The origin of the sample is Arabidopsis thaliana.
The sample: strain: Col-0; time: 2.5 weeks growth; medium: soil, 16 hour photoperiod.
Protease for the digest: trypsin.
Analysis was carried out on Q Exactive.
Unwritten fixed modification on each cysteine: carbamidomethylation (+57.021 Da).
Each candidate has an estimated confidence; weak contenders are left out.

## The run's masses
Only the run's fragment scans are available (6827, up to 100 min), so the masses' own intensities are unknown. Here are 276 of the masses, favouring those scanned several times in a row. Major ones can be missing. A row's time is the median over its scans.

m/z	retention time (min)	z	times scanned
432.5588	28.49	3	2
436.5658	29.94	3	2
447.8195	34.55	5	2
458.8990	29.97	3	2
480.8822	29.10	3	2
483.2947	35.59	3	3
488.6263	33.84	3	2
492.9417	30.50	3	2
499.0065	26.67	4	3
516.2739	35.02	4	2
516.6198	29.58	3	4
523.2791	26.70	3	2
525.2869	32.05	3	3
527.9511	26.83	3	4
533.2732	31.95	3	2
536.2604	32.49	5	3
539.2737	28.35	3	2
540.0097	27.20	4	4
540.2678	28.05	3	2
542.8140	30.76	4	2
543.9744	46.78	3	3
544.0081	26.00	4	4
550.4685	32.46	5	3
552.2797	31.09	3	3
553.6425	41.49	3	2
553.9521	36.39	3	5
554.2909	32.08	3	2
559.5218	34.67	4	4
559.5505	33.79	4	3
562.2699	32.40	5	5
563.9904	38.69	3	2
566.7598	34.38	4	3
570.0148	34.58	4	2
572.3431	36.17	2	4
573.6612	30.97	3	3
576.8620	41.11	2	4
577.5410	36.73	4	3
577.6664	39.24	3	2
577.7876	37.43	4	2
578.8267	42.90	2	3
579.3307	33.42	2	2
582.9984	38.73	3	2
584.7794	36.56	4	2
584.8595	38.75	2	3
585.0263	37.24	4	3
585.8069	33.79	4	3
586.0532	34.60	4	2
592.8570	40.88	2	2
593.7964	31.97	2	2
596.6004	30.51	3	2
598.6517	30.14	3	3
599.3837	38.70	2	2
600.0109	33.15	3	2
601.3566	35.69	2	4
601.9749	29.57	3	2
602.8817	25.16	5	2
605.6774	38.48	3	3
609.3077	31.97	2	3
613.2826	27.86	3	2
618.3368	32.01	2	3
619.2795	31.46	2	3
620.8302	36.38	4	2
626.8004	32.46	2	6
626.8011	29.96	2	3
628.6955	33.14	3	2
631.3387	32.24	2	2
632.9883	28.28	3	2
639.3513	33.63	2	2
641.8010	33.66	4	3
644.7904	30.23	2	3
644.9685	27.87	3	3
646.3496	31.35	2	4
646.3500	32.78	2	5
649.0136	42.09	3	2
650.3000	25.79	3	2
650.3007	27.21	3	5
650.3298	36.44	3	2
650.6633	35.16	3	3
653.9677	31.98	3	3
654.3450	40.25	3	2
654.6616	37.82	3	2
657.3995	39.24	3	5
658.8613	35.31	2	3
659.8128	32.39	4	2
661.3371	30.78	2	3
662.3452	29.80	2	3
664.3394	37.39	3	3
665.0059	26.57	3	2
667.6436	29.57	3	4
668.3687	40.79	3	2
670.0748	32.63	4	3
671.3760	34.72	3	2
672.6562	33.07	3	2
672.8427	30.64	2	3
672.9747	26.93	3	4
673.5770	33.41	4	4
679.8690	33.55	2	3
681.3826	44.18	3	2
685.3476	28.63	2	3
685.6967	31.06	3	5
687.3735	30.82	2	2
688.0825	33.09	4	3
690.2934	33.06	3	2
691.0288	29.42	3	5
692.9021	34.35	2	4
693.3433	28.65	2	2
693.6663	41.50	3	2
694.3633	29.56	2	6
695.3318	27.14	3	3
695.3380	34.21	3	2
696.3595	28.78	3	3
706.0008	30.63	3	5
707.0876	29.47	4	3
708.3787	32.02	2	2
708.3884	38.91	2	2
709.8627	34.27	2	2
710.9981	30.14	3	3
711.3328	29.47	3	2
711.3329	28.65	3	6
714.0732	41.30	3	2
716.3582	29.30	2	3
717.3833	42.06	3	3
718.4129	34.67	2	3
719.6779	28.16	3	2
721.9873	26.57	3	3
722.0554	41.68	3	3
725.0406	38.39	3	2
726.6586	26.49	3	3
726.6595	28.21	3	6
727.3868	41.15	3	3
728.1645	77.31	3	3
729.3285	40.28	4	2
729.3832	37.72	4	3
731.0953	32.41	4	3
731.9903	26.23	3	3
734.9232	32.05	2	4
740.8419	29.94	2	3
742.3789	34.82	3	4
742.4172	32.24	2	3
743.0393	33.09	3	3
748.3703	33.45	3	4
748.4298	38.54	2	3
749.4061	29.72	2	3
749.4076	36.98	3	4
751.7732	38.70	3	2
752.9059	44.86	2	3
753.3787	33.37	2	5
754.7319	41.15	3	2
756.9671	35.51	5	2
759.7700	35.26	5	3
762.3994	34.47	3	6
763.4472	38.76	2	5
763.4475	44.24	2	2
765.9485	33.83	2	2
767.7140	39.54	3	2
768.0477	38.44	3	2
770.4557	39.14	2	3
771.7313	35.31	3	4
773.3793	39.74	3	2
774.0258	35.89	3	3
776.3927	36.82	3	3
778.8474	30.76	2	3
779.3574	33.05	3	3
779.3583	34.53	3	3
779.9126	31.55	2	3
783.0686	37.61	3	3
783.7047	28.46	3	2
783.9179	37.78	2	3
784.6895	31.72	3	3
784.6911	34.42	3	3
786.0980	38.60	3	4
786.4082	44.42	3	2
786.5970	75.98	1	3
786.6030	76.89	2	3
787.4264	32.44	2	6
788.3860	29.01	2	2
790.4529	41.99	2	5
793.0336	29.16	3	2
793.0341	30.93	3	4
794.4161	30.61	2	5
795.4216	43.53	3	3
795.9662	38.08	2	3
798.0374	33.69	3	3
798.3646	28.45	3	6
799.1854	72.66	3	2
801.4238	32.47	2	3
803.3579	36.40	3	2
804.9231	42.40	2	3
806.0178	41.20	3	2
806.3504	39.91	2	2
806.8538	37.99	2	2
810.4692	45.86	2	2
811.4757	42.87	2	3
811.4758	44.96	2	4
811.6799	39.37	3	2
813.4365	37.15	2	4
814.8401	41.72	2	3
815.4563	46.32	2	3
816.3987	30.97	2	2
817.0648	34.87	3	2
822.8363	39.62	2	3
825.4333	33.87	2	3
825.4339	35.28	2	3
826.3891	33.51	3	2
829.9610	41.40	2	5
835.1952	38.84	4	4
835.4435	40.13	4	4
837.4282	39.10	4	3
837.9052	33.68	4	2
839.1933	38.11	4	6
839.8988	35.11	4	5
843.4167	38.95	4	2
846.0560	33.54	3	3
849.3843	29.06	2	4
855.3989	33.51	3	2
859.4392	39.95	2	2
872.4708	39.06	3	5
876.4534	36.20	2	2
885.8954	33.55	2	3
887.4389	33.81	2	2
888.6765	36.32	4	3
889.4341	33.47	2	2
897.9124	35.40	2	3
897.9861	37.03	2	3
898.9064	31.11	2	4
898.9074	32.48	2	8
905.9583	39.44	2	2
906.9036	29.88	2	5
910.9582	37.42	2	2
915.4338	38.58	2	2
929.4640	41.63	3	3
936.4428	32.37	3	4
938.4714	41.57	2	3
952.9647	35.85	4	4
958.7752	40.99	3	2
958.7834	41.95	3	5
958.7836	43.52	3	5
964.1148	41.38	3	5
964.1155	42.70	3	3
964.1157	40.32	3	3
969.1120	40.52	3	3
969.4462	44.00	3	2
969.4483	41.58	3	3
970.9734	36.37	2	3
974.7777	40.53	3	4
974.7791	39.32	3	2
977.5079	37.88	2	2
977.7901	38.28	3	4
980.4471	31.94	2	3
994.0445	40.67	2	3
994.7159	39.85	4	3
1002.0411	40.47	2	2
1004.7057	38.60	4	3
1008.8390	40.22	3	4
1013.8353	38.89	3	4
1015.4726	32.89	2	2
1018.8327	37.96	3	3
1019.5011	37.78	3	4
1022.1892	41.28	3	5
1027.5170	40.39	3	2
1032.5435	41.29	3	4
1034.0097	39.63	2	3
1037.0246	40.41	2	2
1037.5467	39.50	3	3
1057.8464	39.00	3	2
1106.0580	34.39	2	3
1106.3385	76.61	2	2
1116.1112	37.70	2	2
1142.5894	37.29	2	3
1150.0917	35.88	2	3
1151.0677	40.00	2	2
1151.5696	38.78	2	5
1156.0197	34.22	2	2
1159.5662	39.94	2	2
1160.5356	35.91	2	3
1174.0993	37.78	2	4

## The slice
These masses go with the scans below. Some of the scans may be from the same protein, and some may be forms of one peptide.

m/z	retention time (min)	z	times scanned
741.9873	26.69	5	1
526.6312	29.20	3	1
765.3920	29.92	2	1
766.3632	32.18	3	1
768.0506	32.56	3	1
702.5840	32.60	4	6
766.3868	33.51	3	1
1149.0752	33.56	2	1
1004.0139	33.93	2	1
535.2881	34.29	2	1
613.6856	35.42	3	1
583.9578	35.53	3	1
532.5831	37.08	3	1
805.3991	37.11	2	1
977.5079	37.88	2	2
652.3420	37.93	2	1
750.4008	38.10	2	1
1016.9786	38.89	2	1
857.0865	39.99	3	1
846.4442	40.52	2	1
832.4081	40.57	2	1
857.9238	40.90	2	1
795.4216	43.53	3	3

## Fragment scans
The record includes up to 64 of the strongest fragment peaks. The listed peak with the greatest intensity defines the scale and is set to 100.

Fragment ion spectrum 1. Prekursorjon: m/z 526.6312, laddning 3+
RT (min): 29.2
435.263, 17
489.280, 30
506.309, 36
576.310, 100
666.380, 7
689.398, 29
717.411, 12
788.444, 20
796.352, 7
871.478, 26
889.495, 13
Labelled peaks: 489.280 (y5+); 506.309 (b5+); 576.310 (y6+); 689.398 (y7+); 717.411 (b7+); 788.444 (b8+); 871.478 (b9-H2O+); 889.495 (b9+)
Proposed sequence: AIHLAPNATISGVASR
Assignment confidence: probable, 90%
Other contenders: none found
From: Uncharacterized oxidoreductase At4g09670 (At4g09670, Q9SZ83)

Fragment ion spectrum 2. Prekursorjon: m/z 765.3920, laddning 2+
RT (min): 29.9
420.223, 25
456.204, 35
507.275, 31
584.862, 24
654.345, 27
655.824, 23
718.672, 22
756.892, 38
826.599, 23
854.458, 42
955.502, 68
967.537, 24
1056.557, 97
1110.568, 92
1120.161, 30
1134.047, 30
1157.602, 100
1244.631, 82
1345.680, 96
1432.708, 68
Labelled peaks: 456.204 (b5-H2O+); 507.275 (y5+); 654.345 (y6+); 854.458 (y8+); 955.502 (y9+); 1056.557 (y10+); 1157.602 (y11+); 1244.631 (y12+); 1345.680 (y13+); 1432.708 (y14+)
Proposed sequence: PSTSTTTSIFTSATK
Assignment confidence: secure, 99%
Other contenders: none found
From: Uncharacterized protein At5g44000 (At5g44000, Q67XY1)

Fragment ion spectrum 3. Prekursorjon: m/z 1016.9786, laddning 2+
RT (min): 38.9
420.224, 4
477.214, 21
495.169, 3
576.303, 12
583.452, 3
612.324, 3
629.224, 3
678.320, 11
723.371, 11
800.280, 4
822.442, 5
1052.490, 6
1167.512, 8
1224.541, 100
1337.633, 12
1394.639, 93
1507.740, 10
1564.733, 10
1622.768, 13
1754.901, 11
Labelled peaks: 576.303 (y6+); 678.320 (b7-H2O+); 723.371 (y7+); 822.442 (y8+); 1052.490 (y10+); 1167.512 (y11+); 1224.541 (y12+); 1337.633 (y13+); 1394.639 (y14+); 1507.740 (y15+); 1564.733 (y16+)
Proposed sequence: TFYGGLGIGDDDVFVSDGAK
Assignment confidence: secure, 99%
Other contenders: none found
From: LL-diaminopimelate aminotransferase, chloroplastic (DAP, Q93ZN9)

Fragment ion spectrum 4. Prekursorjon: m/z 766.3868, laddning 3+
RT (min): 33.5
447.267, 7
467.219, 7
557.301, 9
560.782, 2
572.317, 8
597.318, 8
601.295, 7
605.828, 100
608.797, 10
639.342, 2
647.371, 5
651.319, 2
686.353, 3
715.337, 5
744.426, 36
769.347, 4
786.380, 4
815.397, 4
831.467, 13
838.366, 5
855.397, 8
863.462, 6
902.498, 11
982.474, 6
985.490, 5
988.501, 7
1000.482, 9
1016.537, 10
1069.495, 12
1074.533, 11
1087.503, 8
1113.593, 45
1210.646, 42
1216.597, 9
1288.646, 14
Labelled peaks: 557.301 (y11++); 572.317 (b5+); 597.318 (y12-NH3++); 605.828 (y12++); 647.371 (y6+); 686.353 (b6+); 744.426 (y7+); 815.397 (b7+); 831.467 (y8+); 902.498 (y9+); 982.474 (b9-H2O+); 1000.482 (b9+); 1016.537 (y10+); 1069.495 (b10-H2O+); 1087.503 (b10+); 1113.593 (y11+); 1210.646 (y12+)
Proposed sequence: VDPFLNENASPPNASPSIVNSK
Assignment confidence: secure, 99%
Other contenders: none found
From: Glycerate dehydrogenase HPR, peroxisomal (HPR, Q9C9W5)

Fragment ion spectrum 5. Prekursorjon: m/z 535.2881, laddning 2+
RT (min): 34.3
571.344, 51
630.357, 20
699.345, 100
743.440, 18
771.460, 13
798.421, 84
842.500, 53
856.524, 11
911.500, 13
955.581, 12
Labelled peaks: 699.345 (y5+); 798.421 (y6+); 911.500 (y7+)
Proposed sequence: ASIVYFDVR
Assignment confidence: probable, 90%
Other contenders: none found
From: PfkB-like carbohydrate kinase family protein (At4g28706, F4JM15)

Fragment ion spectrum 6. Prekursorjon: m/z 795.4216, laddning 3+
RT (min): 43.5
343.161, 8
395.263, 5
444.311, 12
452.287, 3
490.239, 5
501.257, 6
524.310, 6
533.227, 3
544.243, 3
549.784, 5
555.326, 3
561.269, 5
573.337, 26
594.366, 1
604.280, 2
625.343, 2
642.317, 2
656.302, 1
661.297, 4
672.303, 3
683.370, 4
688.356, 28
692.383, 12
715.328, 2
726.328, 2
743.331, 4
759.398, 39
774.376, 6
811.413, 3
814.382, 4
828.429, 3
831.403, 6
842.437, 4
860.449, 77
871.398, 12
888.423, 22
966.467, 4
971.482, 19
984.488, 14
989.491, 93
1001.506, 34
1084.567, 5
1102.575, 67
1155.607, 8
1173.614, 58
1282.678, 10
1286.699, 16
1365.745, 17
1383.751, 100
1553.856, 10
Labelled peaks: 343.161 (b3+); 395.263 (int(LPLA)); 524.310 (int(PLAIE)); 544.243 (b5-NH3+); 555.326 (y5-H2O+); 561.269 (b5+); 573.337 (y5+); 672.303 (b6-NH3+); 683.370 (y13-H2O++); 692.383 (y13++); 743.331 (b7-NH3+); 759.398 (y7+); 814.382 (b8-NH3+); 831.403 (b8+); 842.437 (y8-H2O+); 860.449 (y8+); 871.398 (b9-NH3+); 888.423 (b9+); 971.482 (y9-H2O+); 984.488 (b10-NH3+); 989.491 (y9+); 1001.506 (b10+); 1084.567 (y10-H2O+); 1102.575 (y10+); 1155.607 (y11-H2O+); 1173.614 (y11+); 1282.678 (b13+); 1286.699 (y12+); 1365.745 (y13-H2O+); 1383.751 (y13+); 1553.856 (y15+)
Proposed sequence: NIDFAQAAGLPLAIETADEGLVR
Assignment confidence: secure, 99%
Other contenders: none found
From: NADPH-dependent alkenal/one oxidoreductase, chloroplastic (AOR, Q9ZUC1)

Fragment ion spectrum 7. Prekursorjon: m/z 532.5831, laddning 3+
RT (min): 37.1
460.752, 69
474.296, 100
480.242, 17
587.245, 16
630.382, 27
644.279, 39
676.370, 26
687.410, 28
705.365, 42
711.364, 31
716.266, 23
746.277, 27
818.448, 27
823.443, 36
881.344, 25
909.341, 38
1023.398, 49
Labelled peaks: 474.296 (y4+); 630.382 (y6+); 687.410 (y7+); 746.277 (b6+); 881.344 (a7+); 909.341 (b7+)
Proposed sequence: AWVYSDYGGVDVLK + an aluminium ion in place of three protons (+23.958 Da) (site open)
Assignment confidence: uncertain, 40%
Other contenders: something else, uncertain, 60%
From: NADPH-dependent alkenal/one oxidoreductase, chloroplastic (AOR, Q9ZUC1), if the peptide is right

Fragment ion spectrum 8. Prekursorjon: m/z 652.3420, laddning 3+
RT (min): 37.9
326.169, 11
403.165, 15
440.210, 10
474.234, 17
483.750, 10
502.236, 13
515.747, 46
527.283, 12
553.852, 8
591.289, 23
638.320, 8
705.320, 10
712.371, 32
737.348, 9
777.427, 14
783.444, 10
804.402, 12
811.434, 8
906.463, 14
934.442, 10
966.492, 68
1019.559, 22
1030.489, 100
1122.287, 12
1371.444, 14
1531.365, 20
Labelled peaks: 326.169 (int(PEV)); 403.165 (b4+); 483.750 (y9-CH4SO++); 502.236 (b5+); 515.747 (y9++); 527.283 (y5-CH4SO+); 591.289 (y5+); 705.320 (y6+); 712.371 (b7+); 783.444 (a8+); 804.402 (y7+); 811.434 (b8+); 966.492 (y9-CH4SO+); 1030.489 (y9+)
Proposed sequence: MVDGVPLVIPEVNPEAM(+15.99)K picked at isotope +1
Assignment confidence: probable, 85%
Other contenders: MVDGVPLVIPEVNP(+15.99)EAMK picked at isotope +1, outside chance, 5%
Positional isomers that this scan does not fully resolve.
From: aspartate-semialdehyde dehydrogenase (Q9LQU9)

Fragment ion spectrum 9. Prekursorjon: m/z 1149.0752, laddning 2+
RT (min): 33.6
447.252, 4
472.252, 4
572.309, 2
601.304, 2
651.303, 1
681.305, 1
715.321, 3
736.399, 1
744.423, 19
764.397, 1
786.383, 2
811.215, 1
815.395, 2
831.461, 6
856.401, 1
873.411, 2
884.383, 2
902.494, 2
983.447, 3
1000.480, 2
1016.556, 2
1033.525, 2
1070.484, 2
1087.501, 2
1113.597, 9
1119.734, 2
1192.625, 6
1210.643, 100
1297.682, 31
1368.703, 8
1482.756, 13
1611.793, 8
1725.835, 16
Same neutral mass as scan 4, at another charge and at about the same time. Recurring here: scan 4's b9+, b10+, y7+, y8+, y9+, y10+, y11+ and y12+.
Labelled peaks: 447.252 (y4+); 472.252 (int(PFLN)); 572.309 (b5+); 744.423 (y7+); 815.395 (b7+); 831.461 (y8+); 902.494 (y9+); 983.447 (b9-NH3+); 1000.480 (b9+); 1016.556 (y10+); 1033.525 (y20-NH3++); 1070.484 (b10-NH3+); 1087.501 (b10+); 1113.597 (y11+); 1192.625 (y12-H2O+); 1210.643 (y12+); 1297.682 (y13+); 1368.703 (y14+); 1482.756 (y15+); 1611.793 (y16+); 1725.835 (y17+)
Proposed sequence: VDPFLNENASPPNASPSIVNSK
Assignment confidence: secure, 99%
Other contenders: none found
From: Glycerate dehydrogenase HPR, peroxisomal (HPR, Q9C9W5)

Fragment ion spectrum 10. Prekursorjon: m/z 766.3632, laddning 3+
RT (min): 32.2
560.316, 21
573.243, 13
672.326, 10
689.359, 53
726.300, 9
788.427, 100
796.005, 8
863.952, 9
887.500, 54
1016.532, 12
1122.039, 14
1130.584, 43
Labelled peaks: 560.316 (y5+); 573.243 (b5+); 672.326 (b6+); 689.359 (y6+); 788.427 (y7+); 887.500 (y8+); 1016.532 (y9+); 1130.584 (y10+)
Proposed sequence: VSEQEVGM(+15.99)YQNEVVESQGIR
Assignment confidence: probable, 90%
Other contenders: none found
From: indole-3-glycerol-phosphate synthase (MIF21.11, Q9LUB2)

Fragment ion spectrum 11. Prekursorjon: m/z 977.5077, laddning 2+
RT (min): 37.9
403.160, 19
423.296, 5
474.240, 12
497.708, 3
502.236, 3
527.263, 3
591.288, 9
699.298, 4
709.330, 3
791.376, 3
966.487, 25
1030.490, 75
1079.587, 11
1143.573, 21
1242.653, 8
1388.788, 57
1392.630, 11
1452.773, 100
Labelled peaks: 403.160 (b4+); 423.296 (int(PLVI)); 474.240 (a5+); 502.236 (b5+); 591.288 (y5+); 966.487 (y9-CH4SO+); 1030.490 (y9+); 1143.573 (y10+); 1242.653 (y11+); 1388.788 (y13-CH4SO+); 1452.773 (y13+)
Proposed sequence: MVDGVPLVIPEVNPEAM(+15.99)K
Assignment confidence: probable, 90%
Other contenders: none found
From: aspartate-semialdehyde dehydrogenase (Q9LQU9)

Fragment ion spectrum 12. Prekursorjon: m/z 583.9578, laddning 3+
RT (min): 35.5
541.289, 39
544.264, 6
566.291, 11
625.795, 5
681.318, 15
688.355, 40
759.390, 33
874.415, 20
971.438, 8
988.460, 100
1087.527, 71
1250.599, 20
Labelled peaks: no assignments
Proposed sequence: no peptide assigned

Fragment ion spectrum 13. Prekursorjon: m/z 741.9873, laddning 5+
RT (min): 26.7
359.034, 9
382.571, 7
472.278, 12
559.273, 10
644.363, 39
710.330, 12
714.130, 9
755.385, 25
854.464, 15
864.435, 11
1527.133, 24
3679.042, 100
Labelled peaks: 472.278 (y4+); 559.273 (b5+); 644.363 (y6+); 854.464 (b8+)
Proposed sequence: KTEEAPVVVEEEKKPEAEEEKPAVEASVTAPVEK
Assignment confidence: uncertain, 60%
Other contenders: something else, uncertain, 40%
From: Cytosolic calcium-binding protein 1 (CCaP1, Q9SXE9), if the peptide is right

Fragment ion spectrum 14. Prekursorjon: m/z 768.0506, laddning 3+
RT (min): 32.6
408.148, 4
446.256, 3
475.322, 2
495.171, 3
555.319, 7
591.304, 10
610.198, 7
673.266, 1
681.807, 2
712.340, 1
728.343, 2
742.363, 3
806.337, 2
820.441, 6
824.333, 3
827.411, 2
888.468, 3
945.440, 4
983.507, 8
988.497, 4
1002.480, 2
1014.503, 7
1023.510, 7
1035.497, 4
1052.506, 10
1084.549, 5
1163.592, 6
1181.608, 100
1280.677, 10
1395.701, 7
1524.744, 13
Labelled peaks: 475.322 (y4+); 495.171 (int(DSYE)); 591.304 (y10++); 820.441 (y7+); 945.440 (y16++); 983.507 (y8+); 1052.506 (y18++); 1084.549 (y9+); 1163.592 (y10-H2O+); 1181.608 (y10+); 1280.677 (y11+); 1395.701 (y12+); 1524.744 (y13+)
Proposed sequence: VVTIDSYEDVPTYSEESLKK
Assignment confidence: secure, 99%
Other contenders: none found
From: Cysteine proteinase RD21A (RD21A, P43297)

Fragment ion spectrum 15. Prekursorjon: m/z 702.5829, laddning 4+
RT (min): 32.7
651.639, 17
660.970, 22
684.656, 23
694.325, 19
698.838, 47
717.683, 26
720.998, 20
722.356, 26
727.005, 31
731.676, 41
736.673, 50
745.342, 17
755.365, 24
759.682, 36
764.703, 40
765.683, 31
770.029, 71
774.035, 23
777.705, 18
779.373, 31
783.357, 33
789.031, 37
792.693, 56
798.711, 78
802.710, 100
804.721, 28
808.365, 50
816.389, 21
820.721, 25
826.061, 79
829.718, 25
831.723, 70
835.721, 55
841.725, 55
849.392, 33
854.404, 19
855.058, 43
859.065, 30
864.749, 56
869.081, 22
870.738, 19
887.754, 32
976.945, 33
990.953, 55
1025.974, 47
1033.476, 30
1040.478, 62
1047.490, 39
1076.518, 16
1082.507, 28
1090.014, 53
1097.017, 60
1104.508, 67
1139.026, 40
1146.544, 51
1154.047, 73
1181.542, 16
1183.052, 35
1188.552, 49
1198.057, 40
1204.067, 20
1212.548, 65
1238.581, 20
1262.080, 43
Labelled peaks: no assignments
Proposed sequence: not identified

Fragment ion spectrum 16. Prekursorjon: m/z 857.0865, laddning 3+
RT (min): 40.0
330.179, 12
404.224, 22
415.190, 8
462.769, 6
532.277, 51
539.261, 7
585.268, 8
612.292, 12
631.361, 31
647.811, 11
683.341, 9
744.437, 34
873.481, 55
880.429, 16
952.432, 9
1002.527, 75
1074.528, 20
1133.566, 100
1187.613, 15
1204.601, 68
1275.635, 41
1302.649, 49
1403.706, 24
Labelled peaks: 330.179 (b3+); 404.224 (y3+); 532.277 (y4+); 631.361 (y5+); 744.437 (y6+); 873.481 (y7+); 880.429 (b8+); 1002.527 (y8+); 1133.566 (y9+); 1204.601 (y10+); 1275.635 (y11+); 1403.706 (y13+)
Proposed sequence: MVVSTYQAASGAGAAAMEELVQQTR
Assignment confidence: secure, 99%
Other contenders: none found
From: aspartate-semialdehyde dehydrogenase (Q9LQU9)

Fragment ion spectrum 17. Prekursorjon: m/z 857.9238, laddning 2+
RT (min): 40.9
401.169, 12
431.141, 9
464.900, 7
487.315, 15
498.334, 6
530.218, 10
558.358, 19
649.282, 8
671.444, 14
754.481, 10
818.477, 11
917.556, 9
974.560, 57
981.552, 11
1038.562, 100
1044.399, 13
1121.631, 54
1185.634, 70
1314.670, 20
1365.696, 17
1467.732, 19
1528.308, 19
Labelled peaks: 401.169 (b4+); 431.141 (int(GEDE)); 487.315 (y4+); 530.218 (b5+); 558.358 (y5+); 671.444 (y6+); 754.481 (y7-CH4SO+); 818.477 (y7+); 974.560 (y9-CH4SO+); 981.552 (y8+); 1038.562 (y9+); 1044.399 (b9+); 1121.631 (y10-CH4SO+); 1185.634 (y10+); 1314.670 (y11+); 1365.696 (y12-CH4SO+)
Proposed sequence: VGEDEFGYM(+15.99)LANILK
Assignment confidence: secure, 99%
Other contenders: none found
From: Probable fructokinase-6, chloroplastic (At1g66430, Q9C524)

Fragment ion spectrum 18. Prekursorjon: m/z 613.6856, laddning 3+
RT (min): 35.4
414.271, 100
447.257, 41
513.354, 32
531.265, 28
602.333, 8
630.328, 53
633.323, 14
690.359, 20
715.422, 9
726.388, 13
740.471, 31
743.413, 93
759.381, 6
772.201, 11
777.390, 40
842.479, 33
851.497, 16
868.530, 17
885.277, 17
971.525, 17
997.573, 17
Labelled peaks: no assignments
Proposed sequence: not identified

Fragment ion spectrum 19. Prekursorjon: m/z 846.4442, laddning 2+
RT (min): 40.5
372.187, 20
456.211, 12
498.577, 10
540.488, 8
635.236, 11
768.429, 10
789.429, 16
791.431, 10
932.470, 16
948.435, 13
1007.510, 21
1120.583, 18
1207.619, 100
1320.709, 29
Labelled peaks: 789.429 (y7+); 1007.510 (y8+); 1120.583 (y9+); 1207.619 (y10+); 1320.709 (y11+)
Proposed sequence: EEILSIW(+31.99)ETADIIK
Assignment confidence: uncertain, 40%
Other contenders: something else, uncertain, 60%
From: Probable fructokinase-6, chloroplastic (At1g66430, Q9C524), if the peptide is right

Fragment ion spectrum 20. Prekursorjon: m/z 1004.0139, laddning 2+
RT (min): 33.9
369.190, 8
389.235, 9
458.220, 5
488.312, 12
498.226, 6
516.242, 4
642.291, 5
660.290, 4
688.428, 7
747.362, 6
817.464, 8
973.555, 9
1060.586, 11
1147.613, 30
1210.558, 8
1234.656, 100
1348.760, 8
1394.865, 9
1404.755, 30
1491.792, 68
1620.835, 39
Labelled peaks: 389.235 (y3+); 488.312 (y4+); 498.226 (b5-H2O+); 660.290 (b7+); 688.428 (y6+); 817.464 (y7+); 973.555 (y9+); 1060.586 (y10+); 1147.613 (y11+); 1234.656 (y12+); 1404.755 (y14+); 1491.792 (y15+); 1620.835 (y16+)
Proposed sequence: ESVAESGISSSGVETVVLEK
Assignment confidence: secure, 99%
Other contenders: none found
From: Riboflavin biosynthesis protein PYRD, chloroplastic (PYRD, Q8GWP5)

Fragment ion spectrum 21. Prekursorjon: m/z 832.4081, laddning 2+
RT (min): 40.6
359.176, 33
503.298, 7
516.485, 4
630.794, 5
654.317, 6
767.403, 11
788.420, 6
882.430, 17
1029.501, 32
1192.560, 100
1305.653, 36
Labelled peaks: 359.176 (b3+); 654.317 (y5+); 767.403 (y6+); 882.430 (y7+); 1029.501 (y8+); 1192.560 (y9+); 1305.653 (y10+)
Proposed sequence: MNLIYFDLYQSTR
Assignment confidence: probable, 90%
Other contenders: none found
From: Glycerate dehydrogenase HPR, peroxisomal (HPR, Q9C9W5)

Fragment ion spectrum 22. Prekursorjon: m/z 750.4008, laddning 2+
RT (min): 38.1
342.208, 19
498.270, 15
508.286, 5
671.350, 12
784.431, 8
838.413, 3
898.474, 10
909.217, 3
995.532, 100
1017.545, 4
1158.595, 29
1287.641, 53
Labelled peaks: 342.208 (b3+); 498.270 (y8++); 508.286 (y4+); 671.350 (y5+); 784.431 (y6+); 898.474 (y7+); 995.532 (y8+); 1158.595 (y9+); 1287.641 (y10+)
Proposed sequence: LVEYPNLYGYLR
Assignment confidence: secure, 99%
Other contenders: none found
From: Uncharacterized protein At5g44000 (At5g44000, Q67XY1)

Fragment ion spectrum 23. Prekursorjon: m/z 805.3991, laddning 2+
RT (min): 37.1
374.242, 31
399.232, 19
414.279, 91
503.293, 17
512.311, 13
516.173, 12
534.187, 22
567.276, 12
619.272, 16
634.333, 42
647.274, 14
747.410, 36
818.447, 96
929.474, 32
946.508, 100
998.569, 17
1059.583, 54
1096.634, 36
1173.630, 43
Labelled peaks: 374.242 (y4+); 534.187 (b5-NH3+); 647.274 (b6-NH3+); 747.410 (y7+); 818.447 (y8+); 929.474 (y9-NH3+); 946.508 (y9+); 1059.583 (y10+); 1173.630 (y11+)
Proposed sequence: GSYENLQAIMEAGVK
Assignment confidence: secure, 99%
Other contenders: none found
From: indole-3-glycerol-phosphate synthase (MIF21.11, Q9LUB2)

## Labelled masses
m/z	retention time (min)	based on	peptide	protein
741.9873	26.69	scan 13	KTEEAPVVVEEEKKPEAEEEKPAVEASVTAPVEK (uncertain)	CCaP1, if the peptide is right
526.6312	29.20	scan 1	AIHLAPNATISGVASR	At4g09670
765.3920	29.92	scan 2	PSTSTTTSIFTSATK	Uncharacterized protein At5g44000 (Q67XY1)
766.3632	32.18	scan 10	VSEQEVGM(+15.99)YQNEVVESQGIR	MIF21.11
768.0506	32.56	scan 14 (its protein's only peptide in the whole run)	VVTIDSYEDVPTYSEESLKK	RD21A (rests on one peptide)
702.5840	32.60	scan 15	unknown	-
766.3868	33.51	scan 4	VDPFLNENASPPNASPSIVNSK	HPR
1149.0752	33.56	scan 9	VDPFLNENASPPNASPSIVNSK	HPR
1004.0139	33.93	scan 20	ESVAESGISSSGVETVVLEK	PYRD
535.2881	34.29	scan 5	ASIVYFDVR	PfkB-like carbohydrate kinase family protein (F4JM15)
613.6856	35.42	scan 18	unknown	-
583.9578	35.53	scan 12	unknown	-
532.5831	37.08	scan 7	AWVYSDYGGVDVLK and an aluminium ion in place of three protons (+23.958 Da), position not fixed by the fragments (only a guess)	AOR, if the peptide is right
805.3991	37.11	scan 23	GSYENLQAIMEAGVK	MIF21.11
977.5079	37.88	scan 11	MVDGVPLVIPEVNPEAM(+15.99)K	aspartate-semialdehyde dehydrogenase (Q9LQU9)
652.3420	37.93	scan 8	MVDGVPLVIPEVNPEAM(+15.99)K picked at isotope +1 (site uncertain)	aspartate-semialdehyde dehydrogenase (Q9LQU9)
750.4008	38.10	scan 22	LVEYPNLYGYLR	Uncharacterized protein At5g44000 (Q67XY1)
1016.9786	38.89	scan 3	TFYGGLGIGDDDVFVSDGAK	DAP
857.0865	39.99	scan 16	MVVSTYQAASGAGAAAMEELVQQTR	aspartate-semialdehyde dehydrogenase (Q9LQU9)
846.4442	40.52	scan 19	EEILSIW(+31.99)ETADIIK (only a guess)	At1g66430, if the peptide is right
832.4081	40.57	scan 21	MNLIYFDLYQSTR	HPR
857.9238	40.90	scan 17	VGEDEFGYM(+15.99)LANILK	At1g66430
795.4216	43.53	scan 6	NIDFAQAAGLPLAIETADEGLVR	AOR

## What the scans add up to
- Scans 2 and 22: 2 peptides of Uncharacterized protein At5g44000 (At5g44000, Q67XY1). These scans cover residues 30-44 and 323-334 of its 399 residues.
- Scans 4, 9 and 21: 2 peptides of Glycerate dehydrogenase HPR, peroxisomal (HPR, Q9C9W5). These scans cover residues 190-202 and 356-377 of its 386 residues.
- Scans 8, 11 and 16: 2 peptides of aspartate-semialdehyde dehydrogenase (Q9LQU9). These scans cover residues 459-476 and 514-538 of its 730 residues.
- Scans 10 and 23: 2 peptides of indole-3-glycerol-phosphate synthase (MIF21.11, Q9LUB2). These scans cover residues 57-76 and 206-220 of its 379 residues.